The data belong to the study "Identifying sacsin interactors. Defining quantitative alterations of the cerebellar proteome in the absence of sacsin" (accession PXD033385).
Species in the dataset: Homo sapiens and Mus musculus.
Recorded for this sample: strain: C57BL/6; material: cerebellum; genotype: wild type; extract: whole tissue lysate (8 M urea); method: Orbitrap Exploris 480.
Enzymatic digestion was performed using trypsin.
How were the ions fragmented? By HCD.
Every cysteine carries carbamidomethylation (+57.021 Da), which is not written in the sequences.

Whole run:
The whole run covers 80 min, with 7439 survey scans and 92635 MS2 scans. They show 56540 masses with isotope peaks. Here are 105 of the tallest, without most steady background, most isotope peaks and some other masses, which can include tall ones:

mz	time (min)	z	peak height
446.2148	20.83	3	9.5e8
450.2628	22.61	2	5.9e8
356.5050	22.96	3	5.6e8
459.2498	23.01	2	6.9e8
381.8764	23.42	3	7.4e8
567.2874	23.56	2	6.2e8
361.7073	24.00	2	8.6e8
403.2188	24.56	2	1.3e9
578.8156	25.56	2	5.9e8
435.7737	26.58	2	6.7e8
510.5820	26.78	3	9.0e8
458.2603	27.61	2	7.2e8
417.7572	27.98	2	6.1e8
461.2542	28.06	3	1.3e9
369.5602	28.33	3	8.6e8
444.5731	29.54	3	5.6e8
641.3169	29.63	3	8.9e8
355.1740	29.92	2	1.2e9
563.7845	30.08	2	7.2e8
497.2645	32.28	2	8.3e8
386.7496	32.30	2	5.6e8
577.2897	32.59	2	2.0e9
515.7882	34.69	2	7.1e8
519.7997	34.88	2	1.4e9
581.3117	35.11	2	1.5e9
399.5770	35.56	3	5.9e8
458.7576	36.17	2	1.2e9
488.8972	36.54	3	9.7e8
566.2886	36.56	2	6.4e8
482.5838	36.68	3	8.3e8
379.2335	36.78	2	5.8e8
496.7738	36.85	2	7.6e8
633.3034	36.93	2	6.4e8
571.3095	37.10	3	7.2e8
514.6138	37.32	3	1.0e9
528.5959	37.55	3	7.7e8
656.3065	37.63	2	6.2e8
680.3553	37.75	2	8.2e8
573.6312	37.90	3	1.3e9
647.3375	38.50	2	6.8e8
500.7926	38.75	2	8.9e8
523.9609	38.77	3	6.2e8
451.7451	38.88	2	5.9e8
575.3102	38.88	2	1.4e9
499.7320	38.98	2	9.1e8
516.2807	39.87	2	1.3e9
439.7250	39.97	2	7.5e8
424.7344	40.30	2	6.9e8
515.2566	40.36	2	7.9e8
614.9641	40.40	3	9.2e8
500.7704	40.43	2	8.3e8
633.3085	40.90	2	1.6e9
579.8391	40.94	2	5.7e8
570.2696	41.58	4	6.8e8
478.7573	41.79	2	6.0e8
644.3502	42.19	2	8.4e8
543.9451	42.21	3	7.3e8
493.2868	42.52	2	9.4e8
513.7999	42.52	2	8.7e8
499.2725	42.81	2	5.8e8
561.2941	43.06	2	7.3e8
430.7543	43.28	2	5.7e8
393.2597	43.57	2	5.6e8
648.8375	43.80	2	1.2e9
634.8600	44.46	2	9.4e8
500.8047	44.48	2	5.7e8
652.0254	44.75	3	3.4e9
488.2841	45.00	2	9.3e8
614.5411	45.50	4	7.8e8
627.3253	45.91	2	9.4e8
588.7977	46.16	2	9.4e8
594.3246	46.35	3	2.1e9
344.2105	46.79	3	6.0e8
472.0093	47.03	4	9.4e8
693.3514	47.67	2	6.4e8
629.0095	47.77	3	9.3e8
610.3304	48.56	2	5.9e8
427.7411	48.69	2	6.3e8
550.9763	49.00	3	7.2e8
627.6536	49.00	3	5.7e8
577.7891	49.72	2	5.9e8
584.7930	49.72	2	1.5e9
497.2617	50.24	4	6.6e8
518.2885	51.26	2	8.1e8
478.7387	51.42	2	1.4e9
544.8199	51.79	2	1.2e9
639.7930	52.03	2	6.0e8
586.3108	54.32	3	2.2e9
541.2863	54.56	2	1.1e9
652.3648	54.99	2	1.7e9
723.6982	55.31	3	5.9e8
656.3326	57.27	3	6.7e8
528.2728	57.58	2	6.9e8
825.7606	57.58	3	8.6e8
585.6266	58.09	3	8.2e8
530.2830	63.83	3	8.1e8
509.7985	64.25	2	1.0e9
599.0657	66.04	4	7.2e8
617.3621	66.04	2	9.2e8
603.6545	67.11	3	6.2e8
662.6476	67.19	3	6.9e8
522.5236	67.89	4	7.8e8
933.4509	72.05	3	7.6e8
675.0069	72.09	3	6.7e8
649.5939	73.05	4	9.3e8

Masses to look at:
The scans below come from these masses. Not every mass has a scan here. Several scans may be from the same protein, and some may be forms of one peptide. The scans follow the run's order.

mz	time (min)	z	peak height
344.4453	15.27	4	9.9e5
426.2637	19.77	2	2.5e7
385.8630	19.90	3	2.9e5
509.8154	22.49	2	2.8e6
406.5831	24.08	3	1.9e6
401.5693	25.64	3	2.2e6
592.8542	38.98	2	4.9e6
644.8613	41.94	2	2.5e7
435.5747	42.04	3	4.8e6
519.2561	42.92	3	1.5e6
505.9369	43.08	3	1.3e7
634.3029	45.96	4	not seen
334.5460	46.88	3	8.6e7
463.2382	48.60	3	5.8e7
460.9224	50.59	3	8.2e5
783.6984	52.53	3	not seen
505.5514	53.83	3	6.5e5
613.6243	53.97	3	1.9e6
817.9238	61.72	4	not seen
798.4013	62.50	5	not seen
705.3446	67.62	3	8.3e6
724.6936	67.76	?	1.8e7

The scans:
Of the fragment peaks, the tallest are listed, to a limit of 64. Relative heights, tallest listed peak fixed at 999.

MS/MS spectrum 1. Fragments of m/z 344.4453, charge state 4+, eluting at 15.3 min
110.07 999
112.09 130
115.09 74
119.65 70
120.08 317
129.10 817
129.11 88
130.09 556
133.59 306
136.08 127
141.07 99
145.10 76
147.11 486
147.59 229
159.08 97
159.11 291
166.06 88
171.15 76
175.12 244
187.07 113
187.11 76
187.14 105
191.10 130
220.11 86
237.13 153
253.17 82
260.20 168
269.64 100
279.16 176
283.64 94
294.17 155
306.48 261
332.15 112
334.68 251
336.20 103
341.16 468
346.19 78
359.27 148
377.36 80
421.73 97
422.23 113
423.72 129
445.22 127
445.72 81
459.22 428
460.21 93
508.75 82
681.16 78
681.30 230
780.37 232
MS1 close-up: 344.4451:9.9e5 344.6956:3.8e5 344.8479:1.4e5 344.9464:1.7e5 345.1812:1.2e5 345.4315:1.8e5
Peptide call: RHSGQDVHVVLK
Posterior probability: 99%
From: NSFL1 cofactor p47 (Nsfl1c, Q9CZ44)
Annotation:
110.07 H immonium
112.09 R-NH3 immonium
129.10 y1-H2O+
129.11 a1+
130.09 y1-NH3+
147.11 y1+
147.59 b2++
191.10 b3++
237.13 internal-VH
260.20 y2+
283.64 b5++
294.17 b2+
306.48 b8+++
332.15 b6-H2O++
336.20 internal-VHV
341.16 b6++
359.27 y3+
459.22 b8++
681.30 b6+
780.37 b7+

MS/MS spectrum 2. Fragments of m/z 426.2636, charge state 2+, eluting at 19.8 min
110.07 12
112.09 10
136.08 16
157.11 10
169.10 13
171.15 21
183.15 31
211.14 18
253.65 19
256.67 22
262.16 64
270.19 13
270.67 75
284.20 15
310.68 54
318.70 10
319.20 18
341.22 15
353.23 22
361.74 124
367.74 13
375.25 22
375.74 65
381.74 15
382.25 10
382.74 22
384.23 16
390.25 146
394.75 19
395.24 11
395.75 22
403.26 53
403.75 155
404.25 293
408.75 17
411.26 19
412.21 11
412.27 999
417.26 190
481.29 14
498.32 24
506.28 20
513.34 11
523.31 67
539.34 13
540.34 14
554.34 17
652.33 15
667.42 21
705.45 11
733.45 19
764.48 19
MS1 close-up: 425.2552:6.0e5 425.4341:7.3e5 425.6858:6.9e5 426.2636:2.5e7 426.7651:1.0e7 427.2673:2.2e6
Peptide call: GRVVPAPR
Posterior probability: 50%
From: Gramd4 protein (Gramd4, Q5U4C7), if the peptide is right
Annotation:
112.09 R-NH3 immonium
157.11 y1-H2O+
169.10 internal-PA
395.24 b4-NH3+
412.27 b4+
417.26 precursor-H2O++
539.34 y5+

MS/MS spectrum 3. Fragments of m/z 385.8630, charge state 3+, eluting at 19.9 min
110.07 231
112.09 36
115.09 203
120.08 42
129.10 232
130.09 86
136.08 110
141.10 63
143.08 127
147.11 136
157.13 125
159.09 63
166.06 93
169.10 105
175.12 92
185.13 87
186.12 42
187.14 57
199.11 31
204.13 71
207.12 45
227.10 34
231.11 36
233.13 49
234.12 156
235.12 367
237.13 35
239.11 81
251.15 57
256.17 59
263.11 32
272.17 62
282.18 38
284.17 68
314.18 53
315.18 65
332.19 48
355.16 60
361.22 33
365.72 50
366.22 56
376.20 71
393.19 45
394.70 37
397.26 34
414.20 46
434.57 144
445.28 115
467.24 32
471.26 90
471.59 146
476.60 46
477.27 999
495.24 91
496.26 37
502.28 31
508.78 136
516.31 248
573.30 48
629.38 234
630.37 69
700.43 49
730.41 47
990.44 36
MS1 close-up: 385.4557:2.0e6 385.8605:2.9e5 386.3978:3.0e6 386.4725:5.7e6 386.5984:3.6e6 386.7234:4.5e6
Peptide call: AAAAEEAAAAGPR
Posterior probability: 90%
From: Isoform 2 of NEDD8-conjugating enzyme Ubc12 (UBE2M, P61081-2, Homo sapiens)
Annotation:
112.09 R-NH3 immonium
115.09 a2+
143.08 b2+
175.12 y1+
186.12 a3+
272.17 y2+
414.20 b5+
471.26 y5+
Likely co-fragmented peptide: AALAIQGK [z=2] - y1+ 147.11, y2+ 204.13, b3+ 256.17, y3+ 332.19, y4+ 445.28, y5+ 516.31, y7+ 700.43

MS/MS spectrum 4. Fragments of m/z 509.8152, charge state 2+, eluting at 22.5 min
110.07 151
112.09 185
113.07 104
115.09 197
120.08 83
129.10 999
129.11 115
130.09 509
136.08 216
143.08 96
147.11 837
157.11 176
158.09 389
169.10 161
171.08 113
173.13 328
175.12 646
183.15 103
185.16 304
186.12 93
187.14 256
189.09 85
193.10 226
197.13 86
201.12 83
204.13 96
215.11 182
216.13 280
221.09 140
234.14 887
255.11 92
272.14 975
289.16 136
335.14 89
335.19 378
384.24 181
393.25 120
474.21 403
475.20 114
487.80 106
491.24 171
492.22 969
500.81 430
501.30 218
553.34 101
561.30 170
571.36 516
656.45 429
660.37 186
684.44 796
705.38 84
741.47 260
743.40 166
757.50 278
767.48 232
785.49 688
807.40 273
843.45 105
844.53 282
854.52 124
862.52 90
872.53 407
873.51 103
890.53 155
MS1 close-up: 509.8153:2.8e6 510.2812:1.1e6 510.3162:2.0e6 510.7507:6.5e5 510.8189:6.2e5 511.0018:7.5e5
Peptide call: RLLTSITSK
Posterior probability: 99%
From: Anillin (Anln, Q8K298)
Annotation:
112.09 R-NH3 immonium
129.10 y1-H2O+
129.11 a1+
130.09 y1-NH3+
147.11 y1+
171.08 internal-TS-H2O
173.13 internal-SI-CO
189.09 internal-TS
201.12 internal-SI
216.13 y2-H2O+
234.14 y2+
335.19 y3+
384.24 b7-H2O++
393.25 b7++
500.81 precursor-H2O++
501.30 precursor-NH3++
553.34 b5-H2O+
571.36 b5+
656.45 a6+
684.44 b6+
757.50 a7+
767.48 b7-H2O+
785.49 b7+
854.52 b8-H2O+
862.52 y8+

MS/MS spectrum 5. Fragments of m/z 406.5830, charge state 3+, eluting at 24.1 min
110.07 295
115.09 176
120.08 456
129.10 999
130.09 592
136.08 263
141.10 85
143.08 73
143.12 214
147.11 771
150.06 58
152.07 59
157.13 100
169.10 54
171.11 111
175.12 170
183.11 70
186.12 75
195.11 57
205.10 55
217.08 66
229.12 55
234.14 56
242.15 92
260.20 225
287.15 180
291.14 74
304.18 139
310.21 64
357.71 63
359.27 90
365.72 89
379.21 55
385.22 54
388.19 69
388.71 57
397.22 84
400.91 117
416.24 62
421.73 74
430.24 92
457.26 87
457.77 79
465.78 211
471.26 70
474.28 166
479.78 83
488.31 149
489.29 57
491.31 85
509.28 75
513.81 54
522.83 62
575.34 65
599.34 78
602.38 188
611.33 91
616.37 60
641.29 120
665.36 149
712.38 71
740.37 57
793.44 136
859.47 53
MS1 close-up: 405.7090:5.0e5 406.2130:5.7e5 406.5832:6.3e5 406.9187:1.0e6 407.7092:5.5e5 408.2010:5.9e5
Peptide call: FRIGKQEVIK
Posterior probability: 99%
From: Peptidyl-prolyl cis-trans isomerase FKBP1B (Fkbp1b, Q9Z2I2)
Annotation:
120.08 F immonium
129.10 y1-H2O+
130.09 y1-NH3+
143.12 internal-IG-CO
147.11 y1+
171.11 internal-IG
186.12 internal-GK
229.12 internal-EV
260.20 y2+
287.15 b2-NH3+
304.18 b2+
359.27 y3+
365.72 b6++
400.91 precursor-NH3+++
421.73 b7-NH3++
430.24 b7++
471.26 b8-NH3++
474.28 b4+
479.78 b8++
488.31 y4+
599.34 y5-NH3+
602.38 b5+
616.37 y5+
859.47 b7+

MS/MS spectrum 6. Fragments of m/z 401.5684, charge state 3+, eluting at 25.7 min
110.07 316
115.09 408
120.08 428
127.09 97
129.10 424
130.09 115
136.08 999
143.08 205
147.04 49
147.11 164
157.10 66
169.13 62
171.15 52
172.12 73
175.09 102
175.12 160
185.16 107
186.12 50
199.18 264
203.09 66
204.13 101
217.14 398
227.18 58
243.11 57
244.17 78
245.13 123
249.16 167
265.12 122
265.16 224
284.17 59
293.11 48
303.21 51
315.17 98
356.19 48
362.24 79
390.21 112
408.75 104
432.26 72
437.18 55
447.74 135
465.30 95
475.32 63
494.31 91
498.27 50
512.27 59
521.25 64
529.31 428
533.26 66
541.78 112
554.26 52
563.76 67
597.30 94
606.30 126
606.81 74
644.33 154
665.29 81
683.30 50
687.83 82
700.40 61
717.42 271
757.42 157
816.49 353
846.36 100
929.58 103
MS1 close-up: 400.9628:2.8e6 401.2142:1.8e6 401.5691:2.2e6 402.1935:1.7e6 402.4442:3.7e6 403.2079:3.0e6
Peptide call: AAMIVNQLSKK
Posterior probability: 99%
From: Junction plakoglobin (Jup, Q02257)
Annotation:
115.09 a2+
129.10 y1-H2O+
130.09 y1-NH3+
143.08 b2+
147.11 y1+
356.19 internal-NQL
362.24 y3+
408.75 y7++
465.30 y8++
475.32 y4+
700.40 y6-NH3+
717.42 y6+
816.49 y7+
929.58 y8+

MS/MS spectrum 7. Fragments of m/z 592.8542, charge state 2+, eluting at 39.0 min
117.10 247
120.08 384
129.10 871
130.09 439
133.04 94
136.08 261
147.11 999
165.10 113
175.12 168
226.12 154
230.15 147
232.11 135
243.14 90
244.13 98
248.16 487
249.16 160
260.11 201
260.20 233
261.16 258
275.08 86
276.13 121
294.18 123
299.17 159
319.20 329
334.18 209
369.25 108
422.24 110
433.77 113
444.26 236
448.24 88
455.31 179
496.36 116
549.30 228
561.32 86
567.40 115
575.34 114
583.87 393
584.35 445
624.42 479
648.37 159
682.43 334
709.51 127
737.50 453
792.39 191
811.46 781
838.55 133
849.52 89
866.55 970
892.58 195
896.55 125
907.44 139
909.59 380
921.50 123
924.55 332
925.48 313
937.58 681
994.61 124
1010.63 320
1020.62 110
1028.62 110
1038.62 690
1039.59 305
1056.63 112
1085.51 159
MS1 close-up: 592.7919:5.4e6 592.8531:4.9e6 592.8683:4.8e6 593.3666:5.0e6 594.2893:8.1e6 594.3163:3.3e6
Peptide call: RALLIDELNK
Posterior probability: 98%
From: Anillin (Anln, Q8K298)
Annotation:
129.10 y1-H2O+
130.09 y1-NH3+
147.11 y1+
244.13 y2-NH3+
261.16 y2+
567.40 b5+
682.43 b6+
811.46 b7+
896.55 a8+
924.55 b8+
Likely co-fragmented peptide: RLLLQLEATK [z=2] - y2+ 248.16, y3+ 319.20, y4+ 448.24, b4+ 496.36, y5+ 561.32, b5+ 624.42, b6+ 737.50, b7+ 866.55, b8+ 937.58

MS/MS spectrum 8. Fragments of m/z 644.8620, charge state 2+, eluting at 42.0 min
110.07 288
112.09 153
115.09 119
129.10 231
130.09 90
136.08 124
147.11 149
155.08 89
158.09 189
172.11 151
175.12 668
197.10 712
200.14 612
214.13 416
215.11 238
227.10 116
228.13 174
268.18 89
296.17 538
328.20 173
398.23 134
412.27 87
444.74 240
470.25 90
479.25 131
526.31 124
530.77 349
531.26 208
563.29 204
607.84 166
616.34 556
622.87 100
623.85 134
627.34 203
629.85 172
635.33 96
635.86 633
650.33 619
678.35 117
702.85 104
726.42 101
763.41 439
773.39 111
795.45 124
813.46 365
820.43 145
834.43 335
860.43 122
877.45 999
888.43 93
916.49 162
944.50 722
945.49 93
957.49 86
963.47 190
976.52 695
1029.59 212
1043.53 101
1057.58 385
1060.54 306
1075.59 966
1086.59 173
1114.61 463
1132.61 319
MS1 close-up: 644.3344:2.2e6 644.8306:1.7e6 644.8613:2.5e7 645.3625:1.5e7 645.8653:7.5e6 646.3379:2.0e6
Peptide call: GRVVNISSMLGR
Posterior probability: 99%
From: D-beta-hydroxybutyrate dehydrogenase, mitochondrial (Bdh1, Q80XN0)
Annotation:
112.09 R-NH3 immonium
158.09 y1-NH3+
175.12 y1+
197.10 b2-NH3+
200.14 internal-NI-CO
214.13 b2+
215.11 y2-NH3+
228.13 internal-NI
296.17 b3-NH3+
328.20 y3-NH3+
398.23 b8-H2O++
412.27 b4+
526.31 b5+
563.29 y5+
607.84 y11-NH3++
616.34 y11++
635.86 precursor-H2O++
650.33 y6+
726.42 b7+
763.41 y7+
795.45 b8-H2O+
813.46 b8+
860.43 y8-NH3+
877.45 y8+
944.50 b9+
976.52 y9+
1029.59 a10+
1057.58 b10+
1075.59 y10+
1114.61 b11+

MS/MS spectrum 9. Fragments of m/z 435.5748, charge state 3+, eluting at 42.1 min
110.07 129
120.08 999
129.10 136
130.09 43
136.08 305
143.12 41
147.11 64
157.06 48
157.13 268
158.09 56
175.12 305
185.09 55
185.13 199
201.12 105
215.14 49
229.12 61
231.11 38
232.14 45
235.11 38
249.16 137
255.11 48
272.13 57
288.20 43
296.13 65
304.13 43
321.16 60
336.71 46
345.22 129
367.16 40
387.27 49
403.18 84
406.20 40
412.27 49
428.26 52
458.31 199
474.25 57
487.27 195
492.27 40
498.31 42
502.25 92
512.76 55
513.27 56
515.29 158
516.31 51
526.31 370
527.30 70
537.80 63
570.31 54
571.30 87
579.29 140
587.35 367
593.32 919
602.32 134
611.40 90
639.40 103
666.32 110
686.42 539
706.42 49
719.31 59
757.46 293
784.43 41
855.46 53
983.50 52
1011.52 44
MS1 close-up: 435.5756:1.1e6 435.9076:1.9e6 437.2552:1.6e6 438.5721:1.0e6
Relative to scan 8, this peptide measures about 15.99 Da heavier. Recurring here: scan 8's b4+, b5+ and y1+. Shifted by that mass: that scan's y5+ to 579.29, y6+ to 666.32.
Peptide call: GRVVNISSM(ox)LGR
Posterior probability: 99%
From: D-beta-hydroxybutyrate dehydrogenase, mitochondrial (Bdh1, Q80XN0)
Annotation:
158.09 y1-NH3+
175.12 y1+
232.14 y2+
345.22 y3+
412.27 b4+
428.26 y4-CH4SO+
474.25 y4-H2O+
498.31 a5+
515.29 y5-CH4SO+
526.31 b5+
579.29 y5+
602.32 y6-CH4SO+
611.40 a6+
639.40 b6+
666.32 y6+

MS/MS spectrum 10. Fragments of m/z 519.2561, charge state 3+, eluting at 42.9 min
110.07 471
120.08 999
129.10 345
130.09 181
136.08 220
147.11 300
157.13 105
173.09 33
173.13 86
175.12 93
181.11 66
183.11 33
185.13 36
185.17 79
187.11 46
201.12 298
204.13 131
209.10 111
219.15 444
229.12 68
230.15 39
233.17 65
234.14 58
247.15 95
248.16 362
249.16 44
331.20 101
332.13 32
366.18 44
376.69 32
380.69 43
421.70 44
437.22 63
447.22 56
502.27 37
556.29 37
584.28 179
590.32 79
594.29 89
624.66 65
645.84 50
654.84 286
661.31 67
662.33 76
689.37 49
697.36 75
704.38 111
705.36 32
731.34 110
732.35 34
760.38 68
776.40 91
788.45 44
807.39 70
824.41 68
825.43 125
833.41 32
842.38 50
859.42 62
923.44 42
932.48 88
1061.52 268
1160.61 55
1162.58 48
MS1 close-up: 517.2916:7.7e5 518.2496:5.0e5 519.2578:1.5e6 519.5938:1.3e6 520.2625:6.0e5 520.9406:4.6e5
Peptide call: HALDFIQHFNEGK
Posterior probability: 90%
From: Aspartoacylase (Aspa, Q8R3P0)
Annotation:
110.07 H immonium
120.08 F immonium
129.10 y1-H2O+
130.09 y1-NH3+
147.11 y1+
157.13 internal-AL-CO
181.11 a2+
185.13 internal-AL
187.11 y2-NH3+
201.12 internal-LD-CO
204.13 y2+
209.10 b2+
229.12 internal-LD
366.18 y6++
421.70 y7-NH3++
437.22 b4+
447.22 y4+
556.29 a5+
584.28 b5+
594.29 y5+
697.36 b6+
731.34 y6+
825.43 b7+
842.38 y7-NH3+

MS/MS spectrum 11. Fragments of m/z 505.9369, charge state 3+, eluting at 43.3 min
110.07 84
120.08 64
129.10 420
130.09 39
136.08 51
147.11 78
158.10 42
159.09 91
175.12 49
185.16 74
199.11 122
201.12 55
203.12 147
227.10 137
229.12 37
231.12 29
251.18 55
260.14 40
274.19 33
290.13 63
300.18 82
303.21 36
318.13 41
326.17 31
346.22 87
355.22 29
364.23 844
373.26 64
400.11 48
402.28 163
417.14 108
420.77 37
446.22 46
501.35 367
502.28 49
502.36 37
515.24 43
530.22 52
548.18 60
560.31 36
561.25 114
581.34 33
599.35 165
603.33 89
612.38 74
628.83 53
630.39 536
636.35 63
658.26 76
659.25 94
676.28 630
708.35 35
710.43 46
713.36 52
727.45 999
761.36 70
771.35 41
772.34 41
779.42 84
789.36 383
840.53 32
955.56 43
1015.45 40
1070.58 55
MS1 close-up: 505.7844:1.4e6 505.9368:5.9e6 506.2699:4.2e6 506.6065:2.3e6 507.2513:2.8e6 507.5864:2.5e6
Peptide call: KMWDDLPEVVRK
Posterior probability: 99%
From: D-beta-hydroxybutyrate dehydrogenase, mitochondrial (Bdh1, Q80XN0)
Annotation:
129.10 y1-H2O+
130.09 y1-NH3+
147.11 y1+
159.09 W immonium
199.11 internal-PE-CO
201.12 internal-DL-CO
227.10 internal-PE
229.12 internal-DL
251.18 y4++
260.14 b2+
290.13 internal-MW-CO
303.21 y2+
318.13 internal-MW
326.17 internal-DLP
355.22 y6-H2O++
364.23 y6++
402.28 y3+
417.14 internal-WDD
420.77 y7++
446.22 b3+
501.35 y4+
530.22 internal-WDDL
548.18 internal-MWDD
561.25 b4+
581.34 internal-PEVVR
612.38 y5-H2O+
628.83 y10++
630.39 y5+
658.26 b5-H2O+
659.25 b5-NH3+
676.28 b5+
727.45 y6+
761.36 a6+
771.35 b6-H2O+
772.34 b6-NH3+
789.36 b6+
840.53 y7+
955.56 y8+
1015.45 b8+
1070.58 y9+

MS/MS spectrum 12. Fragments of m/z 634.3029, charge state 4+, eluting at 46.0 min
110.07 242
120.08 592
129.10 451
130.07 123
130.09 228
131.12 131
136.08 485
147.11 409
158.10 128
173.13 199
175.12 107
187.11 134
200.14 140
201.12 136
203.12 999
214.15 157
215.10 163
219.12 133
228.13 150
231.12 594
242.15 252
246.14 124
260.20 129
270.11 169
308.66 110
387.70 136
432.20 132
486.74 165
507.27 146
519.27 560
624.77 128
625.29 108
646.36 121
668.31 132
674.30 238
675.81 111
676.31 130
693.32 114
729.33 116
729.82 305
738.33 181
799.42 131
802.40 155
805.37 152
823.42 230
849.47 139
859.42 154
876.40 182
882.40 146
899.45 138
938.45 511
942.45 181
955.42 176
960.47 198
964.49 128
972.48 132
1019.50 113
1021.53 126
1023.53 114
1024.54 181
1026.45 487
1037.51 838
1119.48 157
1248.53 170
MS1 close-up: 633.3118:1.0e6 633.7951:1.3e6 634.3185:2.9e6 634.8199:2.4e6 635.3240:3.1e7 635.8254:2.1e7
Peptide call: ARQYPWGTVQVENEAHCDFVK
Posterior probability: 99%
From: Septin-6 (Septin6, Q9R1T4)
Annotation:
110.07 H immonium
120.08 F immonium
129.10 y1-H2O+
130.09 y1-NH3+
136.08 Y immonium
147.11 y1+
308.66 b5++
519.27 b4+
624.77 y10++
668.31 y5+
674.30 y11++
676.31 b17+++
729.33 y12-H2O++
729.82 y12-NH3++
738.33 y12++
802.40 b6+
805.37 y6+
859.42 b7+
876.40 y7+
942.45 b8-H2O+
960.47 b8+
1119.48 y9+
1248.53 y10+

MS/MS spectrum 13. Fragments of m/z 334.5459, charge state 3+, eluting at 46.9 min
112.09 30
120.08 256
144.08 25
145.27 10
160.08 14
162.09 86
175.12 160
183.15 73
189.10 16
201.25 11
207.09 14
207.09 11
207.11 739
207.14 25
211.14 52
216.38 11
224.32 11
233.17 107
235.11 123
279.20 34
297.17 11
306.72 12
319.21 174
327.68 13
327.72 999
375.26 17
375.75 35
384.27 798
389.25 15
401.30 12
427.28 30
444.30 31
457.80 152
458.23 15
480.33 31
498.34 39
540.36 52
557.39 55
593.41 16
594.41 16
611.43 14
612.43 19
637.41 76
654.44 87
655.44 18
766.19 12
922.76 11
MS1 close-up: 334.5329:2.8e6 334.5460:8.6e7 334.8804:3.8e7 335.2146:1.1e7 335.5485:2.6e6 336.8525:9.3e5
Peptide call: SFLPLLRR
Posterior probability: 70%
Alternative assignments: SFLPLIRR, probability 30%
From: D-beta-hydroxybutyrate dehydrogenase, mitochondrial (Bdh1, Q80XN0)
Annotation (top candidate):
112.09 R-NH3 immonium
120.08 F immonium
175.12 y1+
183.15 internal-LP-CO
207.11 a2+
211.14 internal-LP
235.11 b2+
279.20 y4++
319.21 y5-NH3++
327.72 y5++
375.75 y6-NH3++
384.27 y6++
427.28 y3-NH3+
444.30 y3+
457.80 y7++
480.33 internal-PLLR
540.36 y4-NH3+
557.39 y4+
637.41 y5-NH3+
654.44 y5+

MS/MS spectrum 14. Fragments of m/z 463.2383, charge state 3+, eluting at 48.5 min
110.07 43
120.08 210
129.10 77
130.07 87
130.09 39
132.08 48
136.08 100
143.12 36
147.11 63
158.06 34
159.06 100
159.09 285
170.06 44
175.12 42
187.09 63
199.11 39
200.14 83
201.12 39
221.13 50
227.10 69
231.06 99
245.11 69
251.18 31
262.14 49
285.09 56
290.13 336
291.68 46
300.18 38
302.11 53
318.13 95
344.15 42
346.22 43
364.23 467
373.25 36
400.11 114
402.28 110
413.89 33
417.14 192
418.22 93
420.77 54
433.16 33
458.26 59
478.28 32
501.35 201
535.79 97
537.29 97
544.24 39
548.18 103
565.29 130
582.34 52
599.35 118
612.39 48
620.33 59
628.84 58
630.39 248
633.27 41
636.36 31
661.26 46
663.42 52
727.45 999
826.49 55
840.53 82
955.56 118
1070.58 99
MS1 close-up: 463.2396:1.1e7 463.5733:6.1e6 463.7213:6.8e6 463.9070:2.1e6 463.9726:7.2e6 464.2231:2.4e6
Against scan 11, this peptide measures about 128.10 Da lighter. Recurring here: that scan's y5+, y6+, y6++, y7+, y7++, y8+, y9+ and y10++. Moved by the same mass: scan 11's b3+ to 318.13 (b2+ here), b4+ to 433.16 (b3+ here), b5+ to 548.18 (b4+ here), b6+ to 661.26 (b5+ here).
Peptide call: MWDDLPEVVRK
Posterior probability: 99%
From: D-beta-hydroxybutyrate dehydrogenase, mitochondrial (Bdh1, Q80XN0)
Annotation:
129.10 y1-H2O+
130.09 y1-NH3+
147.11 y1+
159.09 W immonium
199.11 internal-PE-CO
227.10 internal-PE
231.06 internal-DD
251.18 y4++
290.13 a2+
302.11 internal-WD
318.13 b2+
344.15 internal-DDL
364.23 y6++
402.28 y3+
417.14 internal-WDD
420.77 y7++
433.16 b3+
478.28 y8++
501.35 y4+
535.79 y9++
548.18 b4+
612.39 y5-H2O+
620.33 y10-NH3++
628.84 y10++
630.39 y5+
633.27 a5+
661.26 b5+
727.45 y6+
840.53 y7+
955.56 y8+
1070.58 y9+

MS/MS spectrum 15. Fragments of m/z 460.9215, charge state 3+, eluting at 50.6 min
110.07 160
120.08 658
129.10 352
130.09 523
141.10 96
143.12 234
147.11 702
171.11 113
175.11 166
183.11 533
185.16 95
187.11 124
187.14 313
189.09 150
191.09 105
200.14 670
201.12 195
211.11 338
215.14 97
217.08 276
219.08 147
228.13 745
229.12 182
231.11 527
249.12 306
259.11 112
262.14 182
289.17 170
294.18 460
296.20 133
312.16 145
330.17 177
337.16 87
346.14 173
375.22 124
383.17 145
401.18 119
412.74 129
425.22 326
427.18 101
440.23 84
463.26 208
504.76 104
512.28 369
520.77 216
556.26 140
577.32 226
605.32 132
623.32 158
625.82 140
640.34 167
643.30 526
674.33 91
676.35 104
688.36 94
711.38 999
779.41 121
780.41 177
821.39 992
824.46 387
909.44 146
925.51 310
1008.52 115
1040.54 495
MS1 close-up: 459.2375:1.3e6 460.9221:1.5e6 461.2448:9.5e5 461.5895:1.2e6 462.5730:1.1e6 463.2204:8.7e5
Peptide call: LNLDTLAQHLDK
Posterior probability: 99%
From: sn-1-specific diacylglycerol lipase ABHD11 (Abhd11, Q8K4F5)
Annotation:
110.07 H immonium
129.10 y1-H2O+
130.09 y1-NH3+
147.11 y1+
187.14 internal-TL-CO
189.09 internal-DT-CO
200.14 a2+
201.12 internal-LD-CO
211.11 b2-NH3+
215.14 internal-TL
217.08 internal-DT
228.13 b2+
229.12 internal-LD
262.14 y2+
312.16 y5-NH3++
337.16 internal-AQH
375.22 y3+
412.74 y7++
463.26 y8++
512.28 y4+
520.77 y9++
577.32 y10++
625.82 y11-NH3++
640.34 y5+
711.38 y6+
824.46 y7+
925.51 y8+
1040.54 y9+

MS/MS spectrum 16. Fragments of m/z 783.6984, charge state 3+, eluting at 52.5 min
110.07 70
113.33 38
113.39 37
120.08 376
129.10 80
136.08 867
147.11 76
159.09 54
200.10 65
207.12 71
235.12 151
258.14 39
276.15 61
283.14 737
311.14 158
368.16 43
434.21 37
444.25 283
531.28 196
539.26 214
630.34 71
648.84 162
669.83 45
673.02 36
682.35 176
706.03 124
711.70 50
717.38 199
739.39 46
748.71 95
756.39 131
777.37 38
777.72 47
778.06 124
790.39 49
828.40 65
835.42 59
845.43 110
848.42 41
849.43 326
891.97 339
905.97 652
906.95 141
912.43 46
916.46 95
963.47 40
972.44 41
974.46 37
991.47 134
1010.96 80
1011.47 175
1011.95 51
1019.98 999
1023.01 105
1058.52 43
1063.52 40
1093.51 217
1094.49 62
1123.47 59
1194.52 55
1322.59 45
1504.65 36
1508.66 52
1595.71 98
Peptide call: YFGGTEDRLSCFAQSVSPAEK
Posterior probability: 99%
From: Fascin (Fscn1, Q61553)
Annotation:
120.08 F immonium
129.10 y1-H2O+
136.08 Y immonium
147.11 y1+
200.10 internal-AQ
258.14 y2-H2O+
276.15 y2+
283.14 a2+
311.14 b2+
368.16 b3+
444.25 y4+
531.28 y5+
630.34 y6+
717.38 y7+
790.39 y14++
828.40 y8-NH3+
845.43 y8+
912.43 y16++
916.46 y9+
991.47 y18++
1010.96 y19-H2O++
1011.47 y19-NH3++
1019.98 y19++
1093.51 y20++
1504.65 b13+

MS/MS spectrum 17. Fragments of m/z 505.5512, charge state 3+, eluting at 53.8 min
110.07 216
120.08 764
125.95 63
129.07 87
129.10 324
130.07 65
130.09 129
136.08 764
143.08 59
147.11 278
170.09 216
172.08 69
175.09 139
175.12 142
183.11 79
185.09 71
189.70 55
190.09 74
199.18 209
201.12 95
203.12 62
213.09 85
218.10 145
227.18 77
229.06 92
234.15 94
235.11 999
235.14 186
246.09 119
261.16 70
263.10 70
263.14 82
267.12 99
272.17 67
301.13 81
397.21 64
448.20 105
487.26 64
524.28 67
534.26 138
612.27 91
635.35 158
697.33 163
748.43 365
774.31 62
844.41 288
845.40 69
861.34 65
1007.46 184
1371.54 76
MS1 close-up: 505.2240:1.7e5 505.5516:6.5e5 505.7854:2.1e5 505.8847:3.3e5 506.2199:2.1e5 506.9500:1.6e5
Peptide call: DFNMYFYHYSK
Posterior probability: 99%
From: E3 ubiquitin-protein ligase UBR1 (Ubr1, O70481)
Annotation:
110.07 H immonium
120.08 F immonium
129.10 y1-H2O+
130.09 y1-NH3+
136.08 Y immonium
147.11 y1+
218.10 internal-NM-CO
234.15 y2+
235.11 a2+
246.09 internal-NM
263.10 b2+
301.13 internal-YH
397.21 y3+
448.20 internal-FYH
534.26 y4+
697.33 y5+
844.41 y6+
1007.46 y7+

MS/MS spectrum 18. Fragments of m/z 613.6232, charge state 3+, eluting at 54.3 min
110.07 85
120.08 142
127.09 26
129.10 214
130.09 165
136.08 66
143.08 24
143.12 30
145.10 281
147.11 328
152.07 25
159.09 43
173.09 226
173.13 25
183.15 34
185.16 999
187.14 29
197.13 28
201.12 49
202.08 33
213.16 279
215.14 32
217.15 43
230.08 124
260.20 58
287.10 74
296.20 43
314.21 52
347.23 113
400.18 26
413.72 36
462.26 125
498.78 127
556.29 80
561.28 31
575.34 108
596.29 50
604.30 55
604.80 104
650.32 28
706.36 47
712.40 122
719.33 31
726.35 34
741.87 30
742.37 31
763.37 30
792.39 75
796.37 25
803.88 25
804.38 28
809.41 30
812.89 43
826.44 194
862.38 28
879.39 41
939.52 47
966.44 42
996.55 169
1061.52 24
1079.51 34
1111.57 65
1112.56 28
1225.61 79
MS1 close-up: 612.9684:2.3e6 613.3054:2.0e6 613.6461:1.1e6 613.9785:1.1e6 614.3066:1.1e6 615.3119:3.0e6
Peptide call: KYCFEDGQFRM(ox)TLK
Posterior probability: 90%
From: Izumo sperm-egg fusion protein 2 (Izumo2, Q9DA16)
Annotation:
120.08 F immonium
130.09 y1-NH3+
136.08 Y immonium
147.11 y1+
498.78 y8++
556.29 y9++
939.52 y7+
996.55 y8+
1111.57 y9+

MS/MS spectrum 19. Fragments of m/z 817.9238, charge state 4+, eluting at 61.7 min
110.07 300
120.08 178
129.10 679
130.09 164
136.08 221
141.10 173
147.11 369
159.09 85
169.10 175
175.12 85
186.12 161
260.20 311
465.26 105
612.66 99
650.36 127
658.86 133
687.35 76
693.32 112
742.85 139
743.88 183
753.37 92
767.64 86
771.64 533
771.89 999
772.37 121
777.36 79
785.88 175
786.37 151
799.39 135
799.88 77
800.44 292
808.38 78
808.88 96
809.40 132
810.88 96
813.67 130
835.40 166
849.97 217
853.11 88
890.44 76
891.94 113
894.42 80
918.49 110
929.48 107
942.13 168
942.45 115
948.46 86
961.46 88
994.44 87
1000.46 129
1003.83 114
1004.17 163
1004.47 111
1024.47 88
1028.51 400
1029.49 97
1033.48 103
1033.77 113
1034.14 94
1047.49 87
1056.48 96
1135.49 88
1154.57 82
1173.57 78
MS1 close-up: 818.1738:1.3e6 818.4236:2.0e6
Peptide call: GKPNWEHLNEDLHVLITVEDAQNRAEIK
Posterior probability: 90%
From: KH domain-containing RNA-binding protein QKI (Qki, Q9QYS9)
Annotation:
110.07 H immonium
129.10 y1-H2O+
130.09 y1-NH3+
147.11 y1+
159.09 W immonium
169.10 b2-NH3+
186.12 b2+
260.20 y2+
465.26 y8++
612.66 y16+++
650.36 y17+++
687.35 y12++
743.88 y13++
771.64 y26++++
771.89 y26++++ isotope
777.36 b13-NH3++
785.88 b13++
800.44 y14++
813.67 precursor-NH3++++
835.40 b14++
849.97 y15++
853.11 y22+++
891.94 b15++
918.49 y16++
1003.83 b26+++
1028.51 y26+++
1173.57 y10+

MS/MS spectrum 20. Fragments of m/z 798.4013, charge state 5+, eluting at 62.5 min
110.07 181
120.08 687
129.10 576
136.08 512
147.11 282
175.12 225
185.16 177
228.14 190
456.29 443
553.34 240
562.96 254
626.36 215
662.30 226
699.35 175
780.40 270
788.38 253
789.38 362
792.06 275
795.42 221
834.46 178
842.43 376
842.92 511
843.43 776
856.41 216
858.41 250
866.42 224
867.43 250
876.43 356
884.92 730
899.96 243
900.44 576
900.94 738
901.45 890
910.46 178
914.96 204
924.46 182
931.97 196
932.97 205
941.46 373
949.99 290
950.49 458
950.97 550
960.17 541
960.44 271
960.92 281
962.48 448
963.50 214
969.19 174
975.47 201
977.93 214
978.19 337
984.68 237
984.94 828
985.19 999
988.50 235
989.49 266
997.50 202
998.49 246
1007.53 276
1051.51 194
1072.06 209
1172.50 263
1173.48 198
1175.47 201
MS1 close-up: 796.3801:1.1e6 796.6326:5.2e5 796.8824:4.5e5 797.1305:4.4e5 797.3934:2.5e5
Peptide call: IMTFPQQREPYSGPTLFLLGGNSTYVQPSHHSEIR
Posterior probability: 60%
From: sn-1-specific diacylglycerol lipase ABHD11 (Abhd11, Q8K4F5), if the peptide is right
Annotation:
110.07 H immonium
120.08 F immonium
136.08 Y immonium
175.12 y1+
228.14 internal-LGG
856.41 y15++
858.41 b15-H2O++
867.43 b15++
884.92 y16++
914.96 b16-H2O++
941.46 y17++
962.48 y8+
988.50 b17-H2O++
989.49 y18-NH3++
997.50 b17++

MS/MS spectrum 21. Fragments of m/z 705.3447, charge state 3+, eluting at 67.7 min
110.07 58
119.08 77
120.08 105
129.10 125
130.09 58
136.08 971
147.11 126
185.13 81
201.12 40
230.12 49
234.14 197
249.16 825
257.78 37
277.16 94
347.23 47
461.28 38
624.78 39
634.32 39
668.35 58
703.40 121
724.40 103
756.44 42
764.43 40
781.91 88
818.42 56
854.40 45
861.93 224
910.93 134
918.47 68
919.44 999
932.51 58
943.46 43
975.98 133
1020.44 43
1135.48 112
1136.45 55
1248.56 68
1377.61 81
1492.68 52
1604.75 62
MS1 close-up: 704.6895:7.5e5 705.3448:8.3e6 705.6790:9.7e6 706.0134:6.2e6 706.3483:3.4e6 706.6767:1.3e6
Peptide call: YIDCDLNRVFDLENLSK
Posterior probability: 99%
From: Aspartoacylase (Aspa, Q8R3P0)
Annotation:
120.08 F immonium
129.10 y1-H2O+
130.09 y1-NH3+
136.08 Y immonium
147.11 y1+
201.12 internal-LS
234.14 y2+
249.16 a2+
277.16 b2+
347.23 y3+
461.28 y4+
703.40 y6+
724.40 y12++
781.91 y13++
861.93 y14++
910.93 y15-NH3++
919.44 y15++
975.98 y16++

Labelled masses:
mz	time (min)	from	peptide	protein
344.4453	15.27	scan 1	RHSGQDVHVVLK	Nsfl1c
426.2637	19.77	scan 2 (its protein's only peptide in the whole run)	GRVVPAPR (only a guess)	Gramd4, if the peptide is right (rests on one peptide)
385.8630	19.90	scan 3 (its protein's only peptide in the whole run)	AAAAEEAAAAGPR	UBE2M (rests on one peptide)
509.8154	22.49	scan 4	RLLTSITSK	Anln
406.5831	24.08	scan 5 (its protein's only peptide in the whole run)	FRIGKQEVIK	Fkbp1b (rests on one peptide)
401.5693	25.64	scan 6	AAMIVNQLSKK	Jup
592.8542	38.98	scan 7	RALLIDELNK	Anln
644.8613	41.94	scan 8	GRVVNISSMLGR	Bdh1
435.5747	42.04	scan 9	GRVVNISSM(ox)LGR	Bdh1
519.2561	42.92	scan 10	HALDFIQHFNEGK	Aspa
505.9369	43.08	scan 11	KMWDDLPEVVRK	Bdh1
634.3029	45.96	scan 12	ARQYPWGTVQVENEAHCDFVK	Septin6
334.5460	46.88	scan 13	SFLPLLRR (I or L uncertain)	Bdh1
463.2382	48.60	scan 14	MWDDLPEVVRK	Bdh1
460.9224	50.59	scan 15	LNLDTLAQHLDK	Abhd11
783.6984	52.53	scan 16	YFGGTEDRLSCFAQSVSPAEK	Fscn1
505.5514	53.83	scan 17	DFNMYFYHYSK	Ubr1
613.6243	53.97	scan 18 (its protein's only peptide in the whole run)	KYCFEDGQFRM(ox)TLK	Izumo2 (rests on one peptide)
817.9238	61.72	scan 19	GKPNWEHLNEDLHVLITVEDAQNRAEIK	Qki
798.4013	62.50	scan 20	IMTFPQQREPYSGPTLFLLGGNSTYVQPSHHSEIR (uncertain)	Abhd11, if the peptide is right
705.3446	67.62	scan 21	YIDCDLNRVFDLENLSK	Aspa
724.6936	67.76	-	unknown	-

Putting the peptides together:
- Scans 4 and 7: 2 peptides of Anillin (Anln, Q8K298). These scans cover residues 765-774 and 906-914 of its 1121 residues.
- Scans 8, 9, 11, 13 and 14: 4 peptides of D-beta-hydroxybutyrate dehydrogenase, mitochondrial (Bdh1, Q80XN0). These scans cover residues 178-185, 188-199 and 259-270 of its 343 residues.
- Scans 10 and 21: 2 peptides of Aspartoacylase (Aspa, Q8R3P0). These scans cover residues 63-79 and 200-212 of its 312 residues.